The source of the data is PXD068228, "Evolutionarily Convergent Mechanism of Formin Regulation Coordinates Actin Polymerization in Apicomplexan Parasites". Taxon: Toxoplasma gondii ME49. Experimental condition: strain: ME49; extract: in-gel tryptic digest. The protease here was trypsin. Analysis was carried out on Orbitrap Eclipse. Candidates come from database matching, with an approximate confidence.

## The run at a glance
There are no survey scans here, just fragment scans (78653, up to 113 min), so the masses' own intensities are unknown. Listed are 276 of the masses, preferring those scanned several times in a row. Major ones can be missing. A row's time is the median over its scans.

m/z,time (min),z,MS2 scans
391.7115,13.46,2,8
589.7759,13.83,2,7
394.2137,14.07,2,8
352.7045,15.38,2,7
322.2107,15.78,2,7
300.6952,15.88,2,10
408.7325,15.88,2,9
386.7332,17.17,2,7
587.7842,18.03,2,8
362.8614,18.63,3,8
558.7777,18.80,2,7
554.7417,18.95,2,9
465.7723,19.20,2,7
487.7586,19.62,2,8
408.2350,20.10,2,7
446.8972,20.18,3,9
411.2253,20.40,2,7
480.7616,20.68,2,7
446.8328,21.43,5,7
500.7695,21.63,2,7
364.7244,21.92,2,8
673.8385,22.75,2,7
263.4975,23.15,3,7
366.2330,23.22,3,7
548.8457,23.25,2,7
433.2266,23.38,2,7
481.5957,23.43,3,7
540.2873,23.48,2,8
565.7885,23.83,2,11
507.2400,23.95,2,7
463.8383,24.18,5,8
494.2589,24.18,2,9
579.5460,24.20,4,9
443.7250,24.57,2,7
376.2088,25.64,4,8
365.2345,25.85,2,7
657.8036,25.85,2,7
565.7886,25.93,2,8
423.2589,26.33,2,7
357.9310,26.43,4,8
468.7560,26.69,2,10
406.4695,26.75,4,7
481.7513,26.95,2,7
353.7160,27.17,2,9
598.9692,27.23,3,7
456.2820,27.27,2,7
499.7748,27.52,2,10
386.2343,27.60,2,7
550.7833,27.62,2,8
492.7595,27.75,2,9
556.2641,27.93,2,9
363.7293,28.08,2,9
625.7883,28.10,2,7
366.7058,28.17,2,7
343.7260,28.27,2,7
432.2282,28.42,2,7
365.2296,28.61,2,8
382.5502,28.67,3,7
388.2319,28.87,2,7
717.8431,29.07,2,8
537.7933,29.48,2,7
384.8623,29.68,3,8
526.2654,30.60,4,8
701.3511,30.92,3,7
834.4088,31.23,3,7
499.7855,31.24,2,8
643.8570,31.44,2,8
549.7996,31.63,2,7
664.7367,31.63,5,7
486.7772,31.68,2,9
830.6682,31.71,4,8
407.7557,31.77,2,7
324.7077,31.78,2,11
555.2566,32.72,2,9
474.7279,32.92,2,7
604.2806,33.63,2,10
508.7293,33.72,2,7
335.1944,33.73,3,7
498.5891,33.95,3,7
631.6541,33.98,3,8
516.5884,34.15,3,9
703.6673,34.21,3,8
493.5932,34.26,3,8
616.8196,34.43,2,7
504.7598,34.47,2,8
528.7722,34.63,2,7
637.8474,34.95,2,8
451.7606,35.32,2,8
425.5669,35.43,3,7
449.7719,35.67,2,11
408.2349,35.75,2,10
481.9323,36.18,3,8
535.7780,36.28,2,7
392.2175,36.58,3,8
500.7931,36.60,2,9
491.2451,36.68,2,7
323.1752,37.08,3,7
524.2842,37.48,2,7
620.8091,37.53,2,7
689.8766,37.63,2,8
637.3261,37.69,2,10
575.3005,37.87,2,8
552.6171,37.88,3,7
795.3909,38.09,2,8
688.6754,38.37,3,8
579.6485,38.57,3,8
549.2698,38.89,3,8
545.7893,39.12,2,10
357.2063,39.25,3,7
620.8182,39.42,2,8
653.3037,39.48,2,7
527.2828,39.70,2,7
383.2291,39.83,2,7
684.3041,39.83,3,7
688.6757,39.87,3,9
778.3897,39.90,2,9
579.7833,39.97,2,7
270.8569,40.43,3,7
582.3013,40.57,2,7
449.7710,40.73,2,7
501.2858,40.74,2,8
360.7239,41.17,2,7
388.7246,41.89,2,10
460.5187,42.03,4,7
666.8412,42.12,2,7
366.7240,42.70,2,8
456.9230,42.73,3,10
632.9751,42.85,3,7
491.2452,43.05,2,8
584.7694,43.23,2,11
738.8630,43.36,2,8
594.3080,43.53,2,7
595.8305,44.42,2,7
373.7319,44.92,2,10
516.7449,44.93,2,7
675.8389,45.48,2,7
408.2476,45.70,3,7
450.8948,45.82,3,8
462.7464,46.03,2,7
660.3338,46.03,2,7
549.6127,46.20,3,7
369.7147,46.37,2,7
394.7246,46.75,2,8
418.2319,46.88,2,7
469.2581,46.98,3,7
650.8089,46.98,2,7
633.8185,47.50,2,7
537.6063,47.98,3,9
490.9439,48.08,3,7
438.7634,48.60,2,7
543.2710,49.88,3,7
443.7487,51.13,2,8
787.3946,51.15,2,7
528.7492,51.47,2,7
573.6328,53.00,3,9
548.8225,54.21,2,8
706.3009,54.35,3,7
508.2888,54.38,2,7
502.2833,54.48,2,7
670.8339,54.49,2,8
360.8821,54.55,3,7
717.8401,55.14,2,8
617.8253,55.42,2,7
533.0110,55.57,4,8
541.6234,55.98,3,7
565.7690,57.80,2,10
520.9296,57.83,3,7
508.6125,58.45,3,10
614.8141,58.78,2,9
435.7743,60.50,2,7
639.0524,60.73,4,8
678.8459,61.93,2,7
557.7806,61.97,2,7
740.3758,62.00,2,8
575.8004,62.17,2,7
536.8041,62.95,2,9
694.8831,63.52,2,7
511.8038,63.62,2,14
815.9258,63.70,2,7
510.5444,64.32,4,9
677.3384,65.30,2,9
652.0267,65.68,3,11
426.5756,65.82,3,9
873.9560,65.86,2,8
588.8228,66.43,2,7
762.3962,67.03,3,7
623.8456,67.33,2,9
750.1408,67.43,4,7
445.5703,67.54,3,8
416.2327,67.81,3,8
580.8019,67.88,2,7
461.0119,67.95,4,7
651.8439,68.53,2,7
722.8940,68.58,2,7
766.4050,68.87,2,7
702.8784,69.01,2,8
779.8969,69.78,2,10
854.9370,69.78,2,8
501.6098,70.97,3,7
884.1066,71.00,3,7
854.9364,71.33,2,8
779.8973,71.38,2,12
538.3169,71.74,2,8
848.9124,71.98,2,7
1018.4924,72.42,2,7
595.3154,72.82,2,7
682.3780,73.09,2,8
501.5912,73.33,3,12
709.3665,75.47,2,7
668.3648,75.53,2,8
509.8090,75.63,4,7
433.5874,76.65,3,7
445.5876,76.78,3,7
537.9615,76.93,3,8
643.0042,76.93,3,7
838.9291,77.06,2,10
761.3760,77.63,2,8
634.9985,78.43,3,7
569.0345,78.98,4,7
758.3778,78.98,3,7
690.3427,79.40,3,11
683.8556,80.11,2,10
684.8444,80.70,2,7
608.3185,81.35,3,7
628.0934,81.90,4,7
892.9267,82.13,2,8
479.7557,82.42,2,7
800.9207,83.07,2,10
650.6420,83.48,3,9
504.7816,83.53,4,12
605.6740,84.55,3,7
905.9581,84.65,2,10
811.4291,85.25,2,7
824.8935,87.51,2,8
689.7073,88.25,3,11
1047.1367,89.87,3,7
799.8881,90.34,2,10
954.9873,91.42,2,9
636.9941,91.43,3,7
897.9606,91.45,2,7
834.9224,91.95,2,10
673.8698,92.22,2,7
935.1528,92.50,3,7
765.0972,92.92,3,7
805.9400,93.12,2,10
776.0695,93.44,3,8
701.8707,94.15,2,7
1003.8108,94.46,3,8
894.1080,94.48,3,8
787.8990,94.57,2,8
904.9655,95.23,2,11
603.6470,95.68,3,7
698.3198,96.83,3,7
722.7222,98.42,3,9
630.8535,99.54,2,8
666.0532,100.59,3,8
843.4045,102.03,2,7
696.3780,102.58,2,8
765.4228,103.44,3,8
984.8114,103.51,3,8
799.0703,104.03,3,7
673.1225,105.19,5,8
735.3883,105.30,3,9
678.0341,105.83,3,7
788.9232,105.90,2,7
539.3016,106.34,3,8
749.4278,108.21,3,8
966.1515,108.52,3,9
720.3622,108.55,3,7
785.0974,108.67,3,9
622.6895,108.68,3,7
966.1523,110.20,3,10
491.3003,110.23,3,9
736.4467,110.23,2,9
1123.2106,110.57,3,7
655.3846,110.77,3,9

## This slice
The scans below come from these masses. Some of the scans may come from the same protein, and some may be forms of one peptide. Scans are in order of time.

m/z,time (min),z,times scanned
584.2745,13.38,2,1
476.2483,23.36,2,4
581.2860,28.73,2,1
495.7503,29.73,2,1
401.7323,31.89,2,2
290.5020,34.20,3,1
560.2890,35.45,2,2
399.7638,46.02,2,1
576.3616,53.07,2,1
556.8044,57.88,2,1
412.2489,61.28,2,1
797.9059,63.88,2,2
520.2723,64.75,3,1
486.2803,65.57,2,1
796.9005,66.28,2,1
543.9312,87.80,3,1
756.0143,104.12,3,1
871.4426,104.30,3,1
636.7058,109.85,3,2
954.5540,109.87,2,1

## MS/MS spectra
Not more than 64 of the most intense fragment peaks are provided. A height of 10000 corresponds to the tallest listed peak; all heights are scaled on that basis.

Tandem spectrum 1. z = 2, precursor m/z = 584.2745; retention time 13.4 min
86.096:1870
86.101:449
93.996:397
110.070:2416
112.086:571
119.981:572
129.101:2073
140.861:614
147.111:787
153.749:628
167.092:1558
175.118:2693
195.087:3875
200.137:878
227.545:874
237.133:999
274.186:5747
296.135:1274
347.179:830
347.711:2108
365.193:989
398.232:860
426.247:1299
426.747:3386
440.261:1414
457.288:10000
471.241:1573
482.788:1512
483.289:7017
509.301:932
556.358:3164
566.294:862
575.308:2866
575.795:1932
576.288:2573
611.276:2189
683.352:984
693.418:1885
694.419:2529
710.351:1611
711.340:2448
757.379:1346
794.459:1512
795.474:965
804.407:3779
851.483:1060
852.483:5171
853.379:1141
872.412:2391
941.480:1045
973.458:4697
Peaks accounted for:
- 175.118: y1
- 274.186: y2
- 757.379: y7
- 872.412: y8
- 973.458: y9
- 195.087: b2
- 296.135: b3
- 167.092: a2
- 110.070: immonium H
- 112.086: immonium R-NH3
Peptide call: GHTDAEAPDVR (prob. 0.99)
Source protein: Alpha-glucan water dikinase 1, putative (TGME49_214260, S8G4I1)

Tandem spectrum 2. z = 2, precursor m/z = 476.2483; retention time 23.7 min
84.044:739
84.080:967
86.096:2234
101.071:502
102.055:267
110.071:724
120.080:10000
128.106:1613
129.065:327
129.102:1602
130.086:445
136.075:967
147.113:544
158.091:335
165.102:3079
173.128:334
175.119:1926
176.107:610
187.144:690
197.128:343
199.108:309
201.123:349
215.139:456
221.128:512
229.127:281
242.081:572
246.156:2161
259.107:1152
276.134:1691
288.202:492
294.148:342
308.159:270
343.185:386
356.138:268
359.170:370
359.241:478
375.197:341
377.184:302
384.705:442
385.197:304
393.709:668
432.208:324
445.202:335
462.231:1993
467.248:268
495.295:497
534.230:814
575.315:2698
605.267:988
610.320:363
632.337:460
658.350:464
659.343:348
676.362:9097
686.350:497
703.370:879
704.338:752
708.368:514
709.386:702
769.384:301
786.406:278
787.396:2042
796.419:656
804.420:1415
Peaks accounted for:
- 175.119: y1
- 246.156: y2
- 375.197: y3
- 462.231: y4
- 575.315: y5
- 676.362: y6
- 804.420: y7
- 276.134: b2
- 377.184: b3
- 158.091: y1-NH3
- 229.127: y2-NH3
- 445.202: y4-NH3
- 658.350: y6-H2O
- 786.406: y7-H2O
- 787.396: y7-NH3
- 393.709: y7-H2O(2+)
- 259.107: b2-NH3
- 359.170: b3-H2O
- 173.128: int(LS-CO)
- 187.144: int(TL-CO)
- 197.128: int(TL-H2O)
- 201.123: int(LS)
- 215.139: int(TL)
- 84.044: immonium E-H2O
- 86.096: immonium L/I
- 101.071: immonium Q
- 102.055: immonium E
- 120.080: immonium F
Peptide call: FQTLSEAR (prob. 0.99)
Source protein: Alpha-glucan water dikinase 1, putative (TGME49_214260, S8G4I1)

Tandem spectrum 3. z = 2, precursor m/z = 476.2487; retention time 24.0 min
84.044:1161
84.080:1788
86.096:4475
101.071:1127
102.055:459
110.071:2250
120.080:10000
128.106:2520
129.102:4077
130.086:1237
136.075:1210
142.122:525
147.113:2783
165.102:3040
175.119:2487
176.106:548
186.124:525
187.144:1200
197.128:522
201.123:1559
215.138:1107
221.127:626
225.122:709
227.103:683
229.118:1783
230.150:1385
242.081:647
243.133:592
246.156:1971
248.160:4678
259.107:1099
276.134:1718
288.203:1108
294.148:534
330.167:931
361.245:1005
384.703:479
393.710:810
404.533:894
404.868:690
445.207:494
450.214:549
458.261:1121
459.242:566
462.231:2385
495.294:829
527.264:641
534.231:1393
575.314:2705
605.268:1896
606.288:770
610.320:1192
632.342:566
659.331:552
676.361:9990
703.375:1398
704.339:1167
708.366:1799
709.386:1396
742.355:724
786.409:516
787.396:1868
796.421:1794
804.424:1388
Same precursor as scan 2 and at about the same time. Recurring here: that scan's b2, y1, y2, y4, y5, y6 and y7.
Peaks accounted for:
- 175.119: y1
- 246.156: y2
- 462.231: y4
- 575.314: y5
- 676.361: y6
- 804.424: y7
- 276.134: b2
- 445.207: y4-NH3
- 659.331: y6-NH3
- 786.409: y7-H2O
- 787.396: y7-NH3
- 393.710: y7-H2O(2+)
- 259.107: b2-NH3
- 187.144: int(TL-CO)
- 197.128: int(TL-H2O)
- 201.123: int(LS)
- 215.138: int(TL)
- 330.167: int(LSE)
- 84.044: immonium E-H2O
- 86.096: immonium L/I
- 101.071: immonium Q
- 102.055: immonium E
- 120.080: immonium F
Peptide call: FQTLSEAR (prob. 0.99)
Source protein: Alpha-glucan water dikinase 1, putative (TGME49_214260, S8G4I1)

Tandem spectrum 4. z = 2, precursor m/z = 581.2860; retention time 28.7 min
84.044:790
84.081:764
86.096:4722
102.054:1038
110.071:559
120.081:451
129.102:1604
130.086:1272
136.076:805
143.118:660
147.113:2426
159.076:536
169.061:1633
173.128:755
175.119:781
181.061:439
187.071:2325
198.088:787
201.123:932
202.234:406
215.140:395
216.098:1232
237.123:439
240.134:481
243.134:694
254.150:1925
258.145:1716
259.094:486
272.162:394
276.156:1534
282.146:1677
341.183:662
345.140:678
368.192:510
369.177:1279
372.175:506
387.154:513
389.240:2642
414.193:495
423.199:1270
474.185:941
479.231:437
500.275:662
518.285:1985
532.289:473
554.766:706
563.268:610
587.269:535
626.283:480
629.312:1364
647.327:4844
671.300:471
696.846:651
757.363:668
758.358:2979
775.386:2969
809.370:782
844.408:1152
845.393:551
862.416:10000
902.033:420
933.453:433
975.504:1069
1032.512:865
Peaks accounted for:
- 147.113: y1
- 276.156: y2
- 389.240: y3
- 518.285: y4
- 647.327: y5
- 775.386: y6
- 862.416: y7
- 975.504: y8
- 1032.512: y9
- 187.071: b2
- 129.102: y1-H2O
- 130.086: y1-NH3
- 258.145: y2-H2O
- 500.275: y4-H2O
- 629.312: y5-H2O
- 758.358: y6-NH3
- 844.408: y7-H2O
- 845.393: y7-NH3
- 423.199: y7-NH3(2+)
- 169.061: b2-H2O
- 282.146: b3-H2O
- 369.177: b4-H2O
- 626.283: b6-H2O
- 102.054: a1
- 159.076: a2
- 272.162: a3
- 173.128: int(LS-CO)
- 198.088: int(SQ-H2O)
- 201.123: int(LS)
- 215.140: int(EL-CO)
- 216.098: int(SQ)
- 243.134: int(EL)
- 259.094: int(EE)
- 345.140: int(SQE)
- 372.175: int(EEL)
- 387.154: int(QEE)
- 474.185: int(SQEE)
- 84.044: immonium E-H2O
- 84.081: immonium K-NH3
- 86.096: immonium L/I
Peptide call: EGLSQEELEK (prob. 0.99)
Source protein: Alpha-glucan water dikinase 1, putative (TGME49_214260, S8G4I1)

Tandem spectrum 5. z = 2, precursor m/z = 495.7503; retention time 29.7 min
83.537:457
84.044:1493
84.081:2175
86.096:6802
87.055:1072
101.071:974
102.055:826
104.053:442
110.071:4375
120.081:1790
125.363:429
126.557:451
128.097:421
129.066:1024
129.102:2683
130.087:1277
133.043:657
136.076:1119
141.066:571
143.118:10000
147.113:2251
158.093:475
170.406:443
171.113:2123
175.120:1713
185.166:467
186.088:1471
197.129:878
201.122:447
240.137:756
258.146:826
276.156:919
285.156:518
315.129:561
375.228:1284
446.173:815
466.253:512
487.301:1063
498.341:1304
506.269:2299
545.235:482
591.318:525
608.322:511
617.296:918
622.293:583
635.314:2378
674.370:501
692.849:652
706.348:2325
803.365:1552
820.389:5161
Peaks accounted for:
- 147.113: y1
- 276.156: y2
- 375.228: y3
- 506.269: y4
- 635.314: y5
- 706.348: y6
- 820.389: y7
- 171.113: b2
- 285.156: b3
- 129.102: y1-H2O
- 130.087: y1-NH3
- 258.146: y2-H2O
- 617.296: y5-H2O
- 803.365: y7-NH3
- 143.118: a2
- 158.093: int(NA-CO)
- 186.088: int(NA)
- 315.129: int(NAE)
- 446.173: int(NAEM)
- 84.044: immonium E-H2O
- 84.081: immonium K-NH3
- 86.096: immonium L/I
- 87.055: immonium N
- 102.055: immonium E
- 104.053: immonium M
Peptide call: GLNAEMVEK (prob. 0.99)
Source protein: Alpha-glucan water dikinase 1, putative (TGME49_214260, S8G4I1)

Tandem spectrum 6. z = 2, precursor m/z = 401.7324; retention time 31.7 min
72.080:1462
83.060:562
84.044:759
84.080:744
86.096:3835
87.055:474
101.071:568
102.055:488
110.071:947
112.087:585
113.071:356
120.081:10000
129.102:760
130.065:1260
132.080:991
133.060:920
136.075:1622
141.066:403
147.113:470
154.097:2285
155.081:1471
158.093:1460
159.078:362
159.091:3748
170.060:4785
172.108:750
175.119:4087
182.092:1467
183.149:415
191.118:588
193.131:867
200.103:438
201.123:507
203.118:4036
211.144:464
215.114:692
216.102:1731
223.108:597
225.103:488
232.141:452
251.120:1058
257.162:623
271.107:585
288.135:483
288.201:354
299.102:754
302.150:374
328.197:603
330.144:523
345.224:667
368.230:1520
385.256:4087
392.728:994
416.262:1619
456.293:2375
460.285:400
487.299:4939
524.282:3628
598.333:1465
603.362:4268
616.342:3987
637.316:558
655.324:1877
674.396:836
Peaks accounted for:
- 175.119: y1
- 288.201: y2
- 385.256: y3
- 456.293: y4
- 603.362: y5
- 674.396: y6
- 200.103: b2
- 158.093: y1-NH3
- 368.230: y3-NH3
- 182.092: b2-H2O
- 330.144: b3-NH3
- 101.071: a1
- 172.108: a2
- 392.728: precursor-H2O(2+)
- 84.044: immonium Q-NH3
- 86.096: immonium L/I
- 112.087: immonium R-NH3
- 120.081: immonium F
Peptide call: QAFAPLR (prob. 0.99)
Source protein: Alpha-glucan water dikinase 1, putative (TGME49_214260, S8G4I1)
Probable co-eluting peptide: WEAALGR (2+, m/z 401.71): y2 232.141, y3 345.224, y4 416.262, y5 487.299, y6 616.342

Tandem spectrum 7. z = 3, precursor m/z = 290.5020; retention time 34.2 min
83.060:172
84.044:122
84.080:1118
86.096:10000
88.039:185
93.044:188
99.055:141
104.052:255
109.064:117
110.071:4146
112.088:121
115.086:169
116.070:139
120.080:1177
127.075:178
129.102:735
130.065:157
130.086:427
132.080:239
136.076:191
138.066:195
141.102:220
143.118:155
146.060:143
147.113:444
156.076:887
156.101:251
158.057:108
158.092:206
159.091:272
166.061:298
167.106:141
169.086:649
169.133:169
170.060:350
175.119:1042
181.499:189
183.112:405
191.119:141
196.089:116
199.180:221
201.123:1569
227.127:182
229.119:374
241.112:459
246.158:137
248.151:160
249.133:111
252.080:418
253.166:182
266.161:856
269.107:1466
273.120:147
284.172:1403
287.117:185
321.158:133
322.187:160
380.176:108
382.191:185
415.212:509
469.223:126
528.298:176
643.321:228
Peaks accounted for:
- 147.113: y1
- 284.172: y2
- 415.212: y3
- 528.298: y4
- 643.321: y5
- 129.102: y1-H2O
- 130.086: y1-NH3
- 266.161: y2-H2O
- 199.180: a2
- 201.123: int(LD-CO)
- 229.119: int(LD)
- 241.112: int(MH-CO)
- 269.107: int(MH)
- 382.191: int(IMH)
- 84.080: immonium K-NH3
- 86.096: immonium L/I
- 88.039: immonium D
- 104.052: immonium M
- 110.071: immonium H
Peptide call: ILDIMHK (prob. 0.99)
Source protein: Alpha-glucan water dikinase 1, putative (TGME49_214260, S8G4I1)

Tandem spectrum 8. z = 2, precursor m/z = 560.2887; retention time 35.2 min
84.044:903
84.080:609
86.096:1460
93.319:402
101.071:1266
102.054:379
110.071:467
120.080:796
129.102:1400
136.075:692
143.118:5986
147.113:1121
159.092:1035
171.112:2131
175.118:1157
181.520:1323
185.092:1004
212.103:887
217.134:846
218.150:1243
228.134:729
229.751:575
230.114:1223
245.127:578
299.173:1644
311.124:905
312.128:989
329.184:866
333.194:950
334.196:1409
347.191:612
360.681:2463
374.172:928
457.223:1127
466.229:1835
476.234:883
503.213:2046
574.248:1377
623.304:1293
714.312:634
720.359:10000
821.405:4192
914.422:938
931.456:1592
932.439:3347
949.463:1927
Peaks accounted for:
- 147.113: y1
- 218.150: y2
- 347.191: y3
- 476.234: y4
- 623.304: y5
- 720.359: y6
- 360.681: y6(2+)
- 821.405: y7
- 949.463: y8
- 171.112: b2
- 299.173: b3
- 129.102: y1-H2O
- 329.184: y3-H2O
- 931.456: y8-H2O
- 932.439: y8-NH3
- 466.229: y8-H2O(2+)
- 143.118: a2
- 212.103: int(QT-H2O)
- 217.134: int(PF-CO)
- 228.134: int(VQ)
- 230.114: int(QT)
- 245.127: int(PF)
- 374.172: int(PFE)
- 503.213: int(PFEE)
- 574.248: int(PFEEA)
- 84.044: immonium E-H2O
- 84.080: immonium K-NH3
- 101.071: immonium Q
- 102.054: immonium E
- 120.080: immonium F
Peptide call: AVQTPFEEAK (prob. 0.99)
Source protein: Alpha-glucan water dikinase 1, putative (TGME49_214260, S8G4I1)

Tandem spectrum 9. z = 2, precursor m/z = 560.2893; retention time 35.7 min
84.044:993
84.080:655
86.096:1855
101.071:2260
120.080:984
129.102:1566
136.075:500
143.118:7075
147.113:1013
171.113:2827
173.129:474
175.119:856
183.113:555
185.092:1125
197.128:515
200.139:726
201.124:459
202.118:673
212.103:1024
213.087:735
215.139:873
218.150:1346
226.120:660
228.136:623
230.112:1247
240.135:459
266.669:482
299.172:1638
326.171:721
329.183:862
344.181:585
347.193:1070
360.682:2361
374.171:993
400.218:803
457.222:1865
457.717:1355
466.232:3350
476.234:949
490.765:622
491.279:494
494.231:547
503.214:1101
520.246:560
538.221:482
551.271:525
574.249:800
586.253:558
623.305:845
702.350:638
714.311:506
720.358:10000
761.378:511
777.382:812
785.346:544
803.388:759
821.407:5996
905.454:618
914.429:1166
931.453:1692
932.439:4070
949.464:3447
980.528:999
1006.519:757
Same precursor as scan 8 and at about the same time. Shared peaks include that scan's y2, y3, y4, y5, y6, y6(2+), y7 and y8.
Peaks accounted for:
- 147.113: y1
- 218.150: y2
- 347.193: y3
- 476.234: y4
- 623.305: y5
- 720.358: y6
- 360.682: y6(2+)
- 821.407: y7
- 949.464: y8
- 171.113: b2
- 299.172: b3
- 400.218: b4
- 129.102: y1-H2O
- 200.139: y2-H2O
- 201.124: y2-NH3
- 329.183: y3-H2O
- 702.350: y6-H2O
- 803.388: y7-H2O
- 931.453: y8-H2O
- 932.439: y8-NH3
- 466.232: y8-H2O(2+)
- 143.118: a2
- 202.118: int(QT-CO)
- 212.103: int(QT-H2O)
- 228.136: int(VQ)
- 230.112: int(QT)
- 374.171: int(PFE)
- 503.214: int(PFEE)
- 574.249: int(PFEEA)
- 84.044: immonium E-H2O
- 84.080: immonium K-NH3
- 101.071: immonium Q
- 120.080: immonium F
Peptide call: AVQTPFEEAK (prob. 0.99)
Source protein: Alpha-glucan water dikinase 1, putative (TGME49_214260, S8G4I1)

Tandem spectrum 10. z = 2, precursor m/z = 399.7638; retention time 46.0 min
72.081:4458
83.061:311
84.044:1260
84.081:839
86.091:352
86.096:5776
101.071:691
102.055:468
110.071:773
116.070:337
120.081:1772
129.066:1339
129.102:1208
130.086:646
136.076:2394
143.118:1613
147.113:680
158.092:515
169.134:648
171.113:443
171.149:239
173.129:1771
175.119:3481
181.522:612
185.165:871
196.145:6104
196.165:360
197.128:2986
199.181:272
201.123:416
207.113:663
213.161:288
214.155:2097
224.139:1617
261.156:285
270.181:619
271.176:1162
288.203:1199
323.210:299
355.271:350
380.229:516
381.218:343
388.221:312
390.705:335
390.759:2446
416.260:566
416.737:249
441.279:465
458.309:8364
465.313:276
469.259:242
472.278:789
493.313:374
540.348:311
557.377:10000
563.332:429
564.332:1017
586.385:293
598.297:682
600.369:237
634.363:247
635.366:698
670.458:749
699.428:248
Peaks accounted for:
- 175.119: y1
- 288.203: y2
- 458.309: y4
- 557.377: y5
- 670.458: y6
- 158.092: y1-NH3
- 271.176: y2-NH3
- 441.279: y4-NH3
- 540.348: y5-NH3
- 224.139: b2-H2O
- 323.210: b3-H2O
- 493.313: b5-H2O
- 101.071: a1
- 214.155: a2
- 390.759: precursor-H2O(2+)
- 143.118: int(VA-CO)
- 171.113: int(VA)
- 185.165: int(LV-CO)
- 213.161: int(LV)
- 270.181: int(VVA)
- 72.081: immonium V
- 84.044: immonium Q-NH3
- 86.096: immonium L/I
Peptide call: QLVVALR (prob. 0.99)
Source protein: Alpha-glucan water dikinase 1, putative (TGME49_214260, S8G4I1)

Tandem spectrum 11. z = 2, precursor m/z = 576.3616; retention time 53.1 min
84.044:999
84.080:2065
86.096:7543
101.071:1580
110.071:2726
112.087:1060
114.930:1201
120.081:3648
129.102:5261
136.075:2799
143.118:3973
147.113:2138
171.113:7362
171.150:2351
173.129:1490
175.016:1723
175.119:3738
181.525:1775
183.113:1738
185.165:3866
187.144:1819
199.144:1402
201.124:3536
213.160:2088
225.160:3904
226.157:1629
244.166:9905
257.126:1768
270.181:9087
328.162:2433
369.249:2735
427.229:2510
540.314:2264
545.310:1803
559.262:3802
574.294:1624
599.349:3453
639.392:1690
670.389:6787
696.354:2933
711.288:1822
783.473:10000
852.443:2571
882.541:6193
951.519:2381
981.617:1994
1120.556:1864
Peaks accounted for:
- 147.113: y1
- 244.166: y2
- 599.349: y6
- 670.389: y7
- 783.473: y8
- 882.541: y9
- 981.617: y10
- 171.113: b2
- 270.181: b3
- 369.249: b4
- 129.102: y1-H2O
- 226.157: y2-H2O
- 143.118: a2
- 171.150: int(VV-CO)
- 185.165: int(VI-CO)
- 199.144: int(VV)
- 213.160: int(VI)
- 257.126: int(AGQ)
- 328.162: int(AGQA)
- 84.044: immonium Q-NH3
- 84.080: immonium K-NH3
- 86.096: immonium L/I
- 101.071: immonium Q
Peptide call: VAVVIAGQAVPK (prob. 0.99)
Source protein: Alpha-glucan water dikinase 1, putative (TGME49_214260, S8G4I1)

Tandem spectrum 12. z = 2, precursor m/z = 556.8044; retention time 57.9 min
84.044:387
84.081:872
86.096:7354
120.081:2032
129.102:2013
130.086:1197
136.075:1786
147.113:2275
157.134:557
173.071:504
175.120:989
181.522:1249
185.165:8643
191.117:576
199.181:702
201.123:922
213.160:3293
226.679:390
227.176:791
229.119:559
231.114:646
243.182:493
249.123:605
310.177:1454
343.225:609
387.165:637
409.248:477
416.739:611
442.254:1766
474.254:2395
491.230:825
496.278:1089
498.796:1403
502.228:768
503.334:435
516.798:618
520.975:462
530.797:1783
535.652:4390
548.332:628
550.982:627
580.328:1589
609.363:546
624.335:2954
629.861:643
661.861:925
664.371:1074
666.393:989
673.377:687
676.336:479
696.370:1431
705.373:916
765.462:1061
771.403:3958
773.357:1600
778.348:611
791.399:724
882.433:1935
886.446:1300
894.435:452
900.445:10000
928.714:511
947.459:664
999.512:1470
Peaks accounted for:
- 147.113: y1
- 310.177: y2
- 409.248: y3
- 496.278: y4
- 624.335: y6
- 771.403: y7
- 900.445: y8
- 999.512: y9
- 213.160: b2
- 129.102: y1-H2O
- 130.086: y1-NH3
- 882.433: y8-H2O
- 185.165: a2
- 201.123: int(VE-CO)
- 229.119: int(VE)
- 84.044: immonium E-H2O
- 84.081: immonium K-NH3
- 86.096: immonium L/I
- 120.081: immonium F
- 136.075: immonium Y
Peptide call: LVEFGASVYK (prob. 0.99)
Source protein: Alpha-glucan water dikinase 1, putative (TGME49_214260, S8G4I1)

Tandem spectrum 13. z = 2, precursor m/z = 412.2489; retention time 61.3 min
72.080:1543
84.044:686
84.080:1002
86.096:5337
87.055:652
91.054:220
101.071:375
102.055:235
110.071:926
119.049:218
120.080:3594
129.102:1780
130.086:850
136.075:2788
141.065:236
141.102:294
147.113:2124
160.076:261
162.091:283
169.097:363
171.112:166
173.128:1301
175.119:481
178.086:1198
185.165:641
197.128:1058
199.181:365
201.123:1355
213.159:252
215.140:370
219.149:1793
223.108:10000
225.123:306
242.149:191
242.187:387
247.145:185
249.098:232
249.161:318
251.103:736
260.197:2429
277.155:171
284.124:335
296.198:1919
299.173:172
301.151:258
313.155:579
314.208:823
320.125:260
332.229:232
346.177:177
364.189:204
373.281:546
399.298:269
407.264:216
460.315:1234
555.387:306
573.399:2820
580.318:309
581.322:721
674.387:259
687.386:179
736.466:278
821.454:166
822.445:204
Peaks accounted for:
- 147.113: y1
- 260.197: y2
- 373.281: y3
- 460.315: y4
- 573.399: y5
- 736.466: y6
- 251.103: b2
- 364.189: b3
- 129.102: y1-H2O
- 130.086: y1-NH3
- 242.187: y2-H2O
- 555.387: y5-H2O
- 346.177: b3-H2O
- 223.108: a2
- 173.128: int(LS-CO)
- 201.123: int(LS)
- 249.161: int(YL-CO)
- 277.155: int(YL)
- 296.198: int(LSI-H2O)
- 314.208: int(LSI)
- 84.080: immonium K-NH3
- 86.096: immonium L/I
- 136.075: immonium Y
Peptide call: SYLSILK (prob. 0.99)
Source protein: Alpha-glucan water dikinase 1, putative (TGME49_214260, S8G4I1)

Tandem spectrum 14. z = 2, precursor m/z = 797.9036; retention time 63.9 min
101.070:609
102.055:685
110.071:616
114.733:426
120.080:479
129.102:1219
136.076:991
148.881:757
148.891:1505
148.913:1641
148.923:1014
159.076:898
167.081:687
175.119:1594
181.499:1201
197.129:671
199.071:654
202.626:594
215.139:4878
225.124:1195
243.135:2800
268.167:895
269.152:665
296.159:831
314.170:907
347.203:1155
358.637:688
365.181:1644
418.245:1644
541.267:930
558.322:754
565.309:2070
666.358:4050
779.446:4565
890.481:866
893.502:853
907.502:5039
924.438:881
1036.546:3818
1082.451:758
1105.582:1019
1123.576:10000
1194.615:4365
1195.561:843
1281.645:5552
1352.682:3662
Peaks accounted for:
- 175.119: y1
- 347.203: y3
- 418.245: y4
- 565.309: y5
- 666.358: y6
- 779.446: y7
- 907.502: y8
- 1036.546: y9
- 1123.576: y10
- 1194.615: y11
- 1281.645: y12
- 1352.682: y13
- 243.135: b2
- 314.170: b3
- 890.481: y8-NH3
- 225.124: b2-H2O
- 296.159: b3-H2O
- 541.267: b6-H2O
- 102.055: a1
- 215.139: a2
- 159.076: int(AS)
- 101.070: immonium Q
- 120.080: immonium F
Peptide call: ELASASEQLTFATAR (prob. 0.90)
Source protein: Alpha-glucan water dikinase 1, putative (TGME49_214260, S8G4I1)

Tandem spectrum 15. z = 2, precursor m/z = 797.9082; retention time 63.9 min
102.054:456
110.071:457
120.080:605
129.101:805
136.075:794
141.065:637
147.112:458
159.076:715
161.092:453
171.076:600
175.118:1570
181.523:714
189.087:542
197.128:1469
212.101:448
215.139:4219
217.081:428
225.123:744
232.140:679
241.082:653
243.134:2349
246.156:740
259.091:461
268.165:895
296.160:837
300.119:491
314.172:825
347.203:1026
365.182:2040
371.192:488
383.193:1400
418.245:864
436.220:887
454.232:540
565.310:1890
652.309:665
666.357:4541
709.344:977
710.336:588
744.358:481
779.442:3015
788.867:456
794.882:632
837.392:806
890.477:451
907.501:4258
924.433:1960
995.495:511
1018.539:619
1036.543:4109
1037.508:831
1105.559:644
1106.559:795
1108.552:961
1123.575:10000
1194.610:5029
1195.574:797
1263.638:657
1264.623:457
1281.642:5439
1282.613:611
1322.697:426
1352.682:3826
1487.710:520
Same precursor as scan 14 and at about the same time. Recurring here: that scan's y6, y7, y8, y9, y10, y11, y12 and y13.
Peaks accounted for:
- 175.118: y1
- 246.156: y2
- 347.203: y3
- 418.245: y4
- 565.310: y5
- 666.357: y6
- 779.442: y7
- 907.501: y8
- 1036.543: y9
- 1123.575: y10
- 1194.610: y11
- 1281.642: y12
- 1352.682: y13
- 243.134: b2
- 314.172: b3
- 890.477: y8-NH3
- 1018.539: y9-H2O
- 1105.559: y10-H2O
- 1263.638: y12-H2O
- 1264.623: y12-NH3
- 225.123: b2-H2O
- 296.160: b3-H2O
- 383.193: b4-H2O
- 454.232: b5-H2O
- 102.054: a1
- 215.139: a2
- 141.065: int(AS-H2O)
- 159.076: int(AS)
- 217.081: int(SE)
- 371.192: int(EQL)
- 120.080: immonium F
- 1106.559: y10-H2O iso1
Peptide call: ELASASEQLTFATAR (prob. 0.99)
Source protein: Alpha-glucan water dikinase 1, putative (TGME49_214260, S8G4I1)
Probable co-eluting peptide: STEEENLTGFSSALSQGPHGEGR (3+, m/z 797.37): b2 189.087, y2 232.140, y8 837.392, y9 924.433, y10 1037.508, y11 1108.552, y12 1195.574, y13 1282.613

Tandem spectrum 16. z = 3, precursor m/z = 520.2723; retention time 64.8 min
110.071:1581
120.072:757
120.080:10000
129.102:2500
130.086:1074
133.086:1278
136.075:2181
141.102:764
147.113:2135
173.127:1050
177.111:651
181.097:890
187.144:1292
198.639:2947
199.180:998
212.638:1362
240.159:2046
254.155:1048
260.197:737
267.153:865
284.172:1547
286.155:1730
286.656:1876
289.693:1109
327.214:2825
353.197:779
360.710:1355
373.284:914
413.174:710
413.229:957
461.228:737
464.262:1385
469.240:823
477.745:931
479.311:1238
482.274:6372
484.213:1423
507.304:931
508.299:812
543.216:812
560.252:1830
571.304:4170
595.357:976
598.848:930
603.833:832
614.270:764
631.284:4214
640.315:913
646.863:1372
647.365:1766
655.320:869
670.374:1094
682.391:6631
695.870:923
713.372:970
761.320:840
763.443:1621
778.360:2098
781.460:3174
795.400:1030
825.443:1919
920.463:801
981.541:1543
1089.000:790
Peaks accounted for:
- 147.113: y1
- 284.172: y2
- 482.274: y4
- 595.357: y5
- 682.391: y6
- 781.460: y7
- 695.870: y13(2+)
- 484.213: b6
- 631.284: b7
- 778.360: b8
- 129.102: y1-H2O
- 130.086: y1-NH3
- 464.262: y4-H2O
- 763.443: y7-H2O
- 761.320: b8-NH3
- 141.102: a2
- 560.252: int(PGSGNF)
- 110.071: immonium H
- 120.080: immonium F
Peptide call: APGSGNFFVSLPTHK (prob. 0.99)
Source protein: Alpha-glucan water dikinase 1, putative (TGME49_214260, S8G4I1)

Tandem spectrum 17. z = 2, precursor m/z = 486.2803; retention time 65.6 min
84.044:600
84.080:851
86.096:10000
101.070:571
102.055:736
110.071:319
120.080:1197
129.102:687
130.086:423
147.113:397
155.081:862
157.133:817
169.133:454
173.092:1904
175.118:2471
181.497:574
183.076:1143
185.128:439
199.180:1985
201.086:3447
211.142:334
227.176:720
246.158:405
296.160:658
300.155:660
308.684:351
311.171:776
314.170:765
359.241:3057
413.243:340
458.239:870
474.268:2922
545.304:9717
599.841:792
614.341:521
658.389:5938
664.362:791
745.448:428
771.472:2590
Peaks accounted for:
- 175.118: y1
- 246.158: y2
- 359.241: y3
- 474.268: y4
- 545.304: y5
- 658.389: y6
- 771.472: y7
- 201.086: b2
- 314.170: b3
- 413.243: y8-NH3(2+)
- 183.076: b2-H2O
- 296.160: b3-H2O
- 102.055: a1
- 173.092: a2
- 157.133: int(AL-CO)
- 185.128: int(AL)
- 199.180: int(LL-CO)
- 227.176: int(LL)
- 300.155: int(LAD)
- 84.044: immonium E-H2O
- 86.096: immonium L/I
Peptide call: EALLADLAR (prob. 0.99)
Source protein: Alpha-glucan water dikinase 1, putative (TGME49_214260, S8G4I1)

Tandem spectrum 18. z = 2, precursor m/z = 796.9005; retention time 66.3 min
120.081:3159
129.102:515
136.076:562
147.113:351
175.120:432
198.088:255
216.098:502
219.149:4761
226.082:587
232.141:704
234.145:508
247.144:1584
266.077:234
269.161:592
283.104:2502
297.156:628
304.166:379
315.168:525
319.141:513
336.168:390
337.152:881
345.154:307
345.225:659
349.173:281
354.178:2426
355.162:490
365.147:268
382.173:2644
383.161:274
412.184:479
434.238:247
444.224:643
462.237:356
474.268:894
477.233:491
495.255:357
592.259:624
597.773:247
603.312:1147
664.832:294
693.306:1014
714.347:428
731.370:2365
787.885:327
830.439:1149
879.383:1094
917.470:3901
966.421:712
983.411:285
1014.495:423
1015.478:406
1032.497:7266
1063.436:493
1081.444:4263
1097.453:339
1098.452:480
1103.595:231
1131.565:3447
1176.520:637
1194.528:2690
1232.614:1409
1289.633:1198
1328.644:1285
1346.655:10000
Peaks accounted for:
- 175.120: y1
- 232.141: y2
- 345.225: y3
- 474.268: y4
- 603.312: y5
- 731.370: y6
- 830.439: y7
- 917.470: y8
- 1032.497: y9
- 1131.565: y10
- 1232.614: y11
- 1289.633: y12
- 1346.655: y13
- 247.144: b2
- 304.166: b3
- 462.237: b5
- 714.347: y6-NH3
- 1014.495: y9-H2O
- 1015.478: y9-NH3
- 1328.644: y13-H2O
- 664.832: y13-H2O(2+)
- 444.224: b5-H2O
- 219.149: a2
- 434.238: a5
- 198.088: int(GGT-H2O)
- 216.098: int(GGT)
- 297.156: int(SVQ-H2O)
- 315.168: int(SVQ)
- 120.081: immonium F
Peptide call: FVGGTVDSVQEELGR (prob. 0.99)
Source protein: Alpha-glucan water dikinase 1, putative (TGME49_214260, S8G4I1)

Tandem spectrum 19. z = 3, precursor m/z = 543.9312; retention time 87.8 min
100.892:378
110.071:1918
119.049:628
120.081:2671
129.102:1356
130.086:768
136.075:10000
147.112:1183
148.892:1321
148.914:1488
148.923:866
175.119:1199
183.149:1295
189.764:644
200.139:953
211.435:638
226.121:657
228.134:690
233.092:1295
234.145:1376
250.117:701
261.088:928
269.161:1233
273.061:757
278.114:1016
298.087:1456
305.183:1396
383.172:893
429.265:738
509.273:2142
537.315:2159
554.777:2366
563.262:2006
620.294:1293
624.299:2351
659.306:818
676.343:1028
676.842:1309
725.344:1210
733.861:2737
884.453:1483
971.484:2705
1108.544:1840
Peaks accounted for:
- 147.112: y1
- 234.145: y2
- 305.183: y3
- 509.273: y5
- 624.299: y6
- 884.453: y8
- 971.484: y9
- 1108.544: y10
- 554.777: y10(2+)
- 620.294: y11(2+)
- 676.842: y12(2+)
- 733.861: y13(2+)
- 278.114: b2
- 129.102: y1-H2O
- 130.086: y1-NH3
- 725.344: y13-NH3(2+)
- 261.088: b2-NH3
- 250.117: a2
- 200.139: int(NL-CO)
- 228.134: int(NL)
- 110.071: immonium H
- 120.081: immonium F
- 136.075: immonium Y
Peptide call: YNLMHSFLDGFASK (prob. 0.99)
Source protein: Alpha-glucan water dikinase 1, putative (TGME49_214260, S8G4I1)

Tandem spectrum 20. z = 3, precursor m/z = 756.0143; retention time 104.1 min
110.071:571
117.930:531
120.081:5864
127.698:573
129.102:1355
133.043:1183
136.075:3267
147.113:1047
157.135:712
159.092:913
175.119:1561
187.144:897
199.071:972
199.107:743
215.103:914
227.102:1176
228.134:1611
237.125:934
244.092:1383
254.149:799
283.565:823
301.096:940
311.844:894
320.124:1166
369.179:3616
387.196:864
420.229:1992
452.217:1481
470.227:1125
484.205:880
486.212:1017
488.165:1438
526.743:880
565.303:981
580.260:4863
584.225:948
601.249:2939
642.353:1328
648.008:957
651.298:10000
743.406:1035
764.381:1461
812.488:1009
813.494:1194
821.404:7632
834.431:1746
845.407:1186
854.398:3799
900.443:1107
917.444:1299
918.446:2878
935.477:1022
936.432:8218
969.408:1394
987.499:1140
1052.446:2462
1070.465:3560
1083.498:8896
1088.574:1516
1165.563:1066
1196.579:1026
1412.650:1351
Peaks accounted for:
- 147.113: y1
- 420.229: y3
- 580.260: y4
- 651.298: y5
- 764.381: y6
- 821.404: y7
- 936.432: y8
- 1083.498: y9
- 1196.579: y10
- 1412.650: y12
- 228.134: b2
- 601.249: b5
- 854.398: b8
- 969.408: b9
- 1070.465: b10
- 129.102: y1-H2O
- 584.225: b5-NH3
- 1052.446: b10-H2O
- 215.103: int(VD)
- 244.092: int(NE)
- 254.149: int(PGV)
- 320.124: int(FDG)
- 369.179: int(DPGV)
- 470.227: int(PGVDT)
- 488.165: int(NEED)
- 120.081: immonium F
- 133.043: immonium C(cam)
Peptide call: INEEDPGVDTLFDGIAC(+57.02)C(+57.02)LK (prob. 0.99)
Source protein: Alpha-glucan water dikinase 1, putative (TGME49_214260, S8G4I1)

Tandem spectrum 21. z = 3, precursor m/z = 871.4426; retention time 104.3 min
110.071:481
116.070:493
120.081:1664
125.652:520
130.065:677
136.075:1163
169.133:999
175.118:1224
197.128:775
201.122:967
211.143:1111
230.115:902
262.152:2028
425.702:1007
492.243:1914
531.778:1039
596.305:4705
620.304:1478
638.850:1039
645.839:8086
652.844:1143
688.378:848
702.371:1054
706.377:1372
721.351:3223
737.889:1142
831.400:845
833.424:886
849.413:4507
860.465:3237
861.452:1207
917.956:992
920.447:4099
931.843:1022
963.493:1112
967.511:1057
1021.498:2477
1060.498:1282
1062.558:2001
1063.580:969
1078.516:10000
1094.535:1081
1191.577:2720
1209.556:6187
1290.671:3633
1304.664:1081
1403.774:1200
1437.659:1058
Peaks accounted for:
- 175.118: y1
- 262.152: y2
- 492.243: y4
- 620.304: y5
- 721.351: y6
- 849.413: y7
- 920.447: y8
- 1021.498: y9
- 1078.516: y10
- 1209.556: y11
- 1437.659: y13
- 197.128: b2
- 706.377: b6
- 1062.558: b9
- 531.778: b9(2+)
- 1290.671: b11
- 645.839: b11(2+)
- 1403.774: b12
- 702.371: b12(2+)
- 831.400: y7-H2O
- 1060.498: y10-H2O
- 169.133: a2
- 230.115: int(QT)
- 110.071: immonium H
Peptide call: VPC(+57.02)VLHWGLLDIMGTAQTQTESR (prob. 0.90)
Source protein: Alpha-glucan water dikinase 1, putative (TGME49_214260, S8G4I1)

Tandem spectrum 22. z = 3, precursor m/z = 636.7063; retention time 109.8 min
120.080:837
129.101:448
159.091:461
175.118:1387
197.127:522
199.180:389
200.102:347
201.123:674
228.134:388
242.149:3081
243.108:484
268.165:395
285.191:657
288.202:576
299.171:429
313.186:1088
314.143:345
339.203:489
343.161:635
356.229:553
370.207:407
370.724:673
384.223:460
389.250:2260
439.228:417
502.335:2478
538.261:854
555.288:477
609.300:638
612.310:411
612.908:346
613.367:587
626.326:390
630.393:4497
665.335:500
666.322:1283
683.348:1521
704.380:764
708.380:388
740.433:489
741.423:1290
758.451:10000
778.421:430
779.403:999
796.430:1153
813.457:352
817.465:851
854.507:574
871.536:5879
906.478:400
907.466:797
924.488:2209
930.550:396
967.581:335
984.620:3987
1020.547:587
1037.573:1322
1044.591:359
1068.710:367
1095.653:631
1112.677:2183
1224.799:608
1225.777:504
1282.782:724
Peaks accounted for:
- 175.118: y1
- 288.202: y2
- 389.250: y3
- 502.335: y4
- 630.393: y5
- 758.451: y6
- 871.536: y7
- 984.620: y8
- 1112.677: y9
- 1282.782: y11
- 242.149: b3
- 313.186: b4
- 384.223: b5
- 555.288: b7
- 626.326: b8
- 683.348: b9
- 796.430: b10
- 924.488: b11
- 1037.573: b12
- 613.367: y5-NH3
- 740.433: y6-H2O
- 741.423: y6-NH3
- 370.724: y6-H2O(2+)
- 854.507: y7-NH3
- 1095.653: y9-NH3
- 538.261: b7-NH3
- 609.300: b8-NH3
- 665.335: b9-H2O
- 666.322: b9-NH3
- 778.421: b10-H2O
- 779.403: b10-NH3
- 906.478: b11-H2O
- 907.466: b11-NH3
- 1020.547: b12-NH3
- 285.191: a4
- 356.229: a5
- 200.102: int(AAG)
- 243.108: int(AGN)
- 299.171: int(GLQ)
- 314.143: int(AAGN)
- 370.207: int(LQQ)
Peptide call: AGLAAGNAGLQLLQQLTIR (prob. 0.99)
Source protein: Alpha-glucan water dikinase 1, putative (TGME49_214260, S8G4I1)

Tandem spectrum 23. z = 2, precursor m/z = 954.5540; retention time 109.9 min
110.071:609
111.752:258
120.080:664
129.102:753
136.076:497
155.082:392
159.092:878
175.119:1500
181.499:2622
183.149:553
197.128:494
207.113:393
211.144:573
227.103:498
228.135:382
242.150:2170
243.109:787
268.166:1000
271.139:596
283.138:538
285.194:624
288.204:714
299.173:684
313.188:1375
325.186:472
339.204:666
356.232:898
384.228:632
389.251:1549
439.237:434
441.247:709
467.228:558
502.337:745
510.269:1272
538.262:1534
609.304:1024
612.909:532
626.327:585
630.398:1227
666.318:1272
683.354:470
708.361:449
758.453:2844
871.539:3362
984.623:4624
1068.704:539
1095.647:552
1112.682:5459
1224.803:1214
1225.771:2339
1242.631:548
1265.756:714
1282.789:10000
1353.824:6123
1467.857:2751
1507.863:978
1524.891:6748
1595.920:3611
The same neutral mass as scan 22, at another charge and at about the same time. Shared peaks include that scan's y3, y4, y5, y6, y7, y8, y9 and y11.
Peaks accounted for:
- 175.119: y1
- 288.204: y2
- 389.251: y3
- 502.337: y4
- 630.398: y5
- 758.453: y6
- 871.539: y7
- 984.623: y8
- 1112.682: y9
- 1225.771: y10
- 1282.789: y11
- 1353.824: y12
- 1467.857: y13
- 1524.891: y14
- 1595.920: y15
- 242.150: b3
- 313.188: b4
- 384.228: b5
- 441.247: b6
- 626.327: b8
- 683.354: b9
- 1095.647: y9-NH3
- 1265.756: y11-NH3
- 1507.863: y14-NH3
- 538.262: b7-NH3
- 609.304: b8-NH3
- 666.318: b9-NH3
- 285.194: a4
- 356.232: a5
- 243.109: int(AGN)
- 299.173: int(GLQ)
Peptide call: AGLAAGNAGLQLLQQLTIR (prob. 0.99)
Source protein: Alpha-glucan water dikinase 1, putative (TGME49_214260, S8G4I1)

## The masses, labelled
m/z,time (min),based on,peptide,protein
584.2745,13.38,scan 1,GHTDAEAPDVR,"Alpha-glucan water dikinase 1, putative (S8G4I1)"
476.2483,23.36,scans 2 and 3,FQTLSEAR,"Alpha-glucan water dikinase 1, putative (S8G4I1)"
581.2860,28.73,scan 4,EGLSQEELEK,"Alpha-glucan water dikinase 1, putative (S8G4I1)"
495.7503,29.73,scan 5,GLNAEMVEK,"Alpha-glucan water dikinase 1, putative (S8G4I1)"
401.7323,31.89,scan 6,QAFAPLR,"Alpha-glucan water dikinase 1, putative (S8G4I1)"
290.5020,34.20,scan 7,ILDIMHK,"Alpha-glucan water dikinase 1, putative (S8G4I1)"
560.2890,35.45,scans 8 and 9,AVQTPFEEAK,"Alpha-glucan water dikinase 1, putative (S8G4I1)"
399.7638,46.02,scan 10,QLVVALR,"Alpha-glucan water dikinase 1, putative (S8G4I1)"
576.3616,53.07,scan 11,VAVVIAGQAVPK,"Alpha-glucan water dikinase 1, putative (S8G4I1)"
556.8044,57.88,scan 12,LVEFGASVYK,"Alpha-glucan water dikinase 1, putative (S8G4I1)"
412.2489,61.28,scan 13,SYLSILK,"Alpha-glucan water dikinase 1, putative (S8G4I1)"
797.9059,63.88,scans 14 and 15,ELASASEQLTFATAR,"Alpha-glucan water dikinase 1, putative (S8G4I1)"
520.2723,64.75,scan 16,APGSGNFFVSLPTHK,"Alpha-glucan water dikinase 1, putative (S8G4I1)"
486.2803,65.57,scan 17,EALLADLAR,"Alpha-glucan water dikinase 1, putative (S8G4I1)"
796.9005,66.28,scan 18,FVGGTVDSVQEELGR,"Alpha-glucan water dikinase 1, putative (S8G4I1)"
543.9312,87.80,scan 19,YNLMHSFLDGFASK,"Alpha-glucan water dikinase 1, putative (S8G4I1)"
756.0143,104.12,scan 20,INEEDPGVDTLFDGIAC(+57.02)C(+57.02)LK,"Alpha-glucan water dikinase 1, putative (S8G4I1)"
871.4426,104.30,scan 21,VPC(+57.02)VLHWGLLDIMGTAQTQTESR,"Alpha-glucan water dikinase 1, putative (S8G4I1)"
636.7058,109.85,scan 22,AGLAAGNAGLQLLQQLTIR,"Alpha-glucan water dikinase 1, putative (S8G4I1)"
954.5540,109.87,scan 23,AGLAAGNAGLQLLQQLTIR,"Alpha-glucan water dikinase 1, putative (S8G4I1)"

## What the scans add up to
- Scans 1, 2, 3, 4, 5, 6, 7, 8, 9, 10, 11, 12, 13, 14, 15, 16, 17, 18, 19, 20, 21, 22 and 23: 19 peptides of Alpha-glucan water dikinase 1, putative (TGME49_214260, S8G4I1). These scans cover residues 5-22, 351-362, 379-393, 481-503, 510-519, 558-567, 571-589, 598-617, 637-655, 672-685, 700-708, 783-797, 830-836, 923-929, 982-989, 1041-1047 and 1110-1124 of its 1715 residues.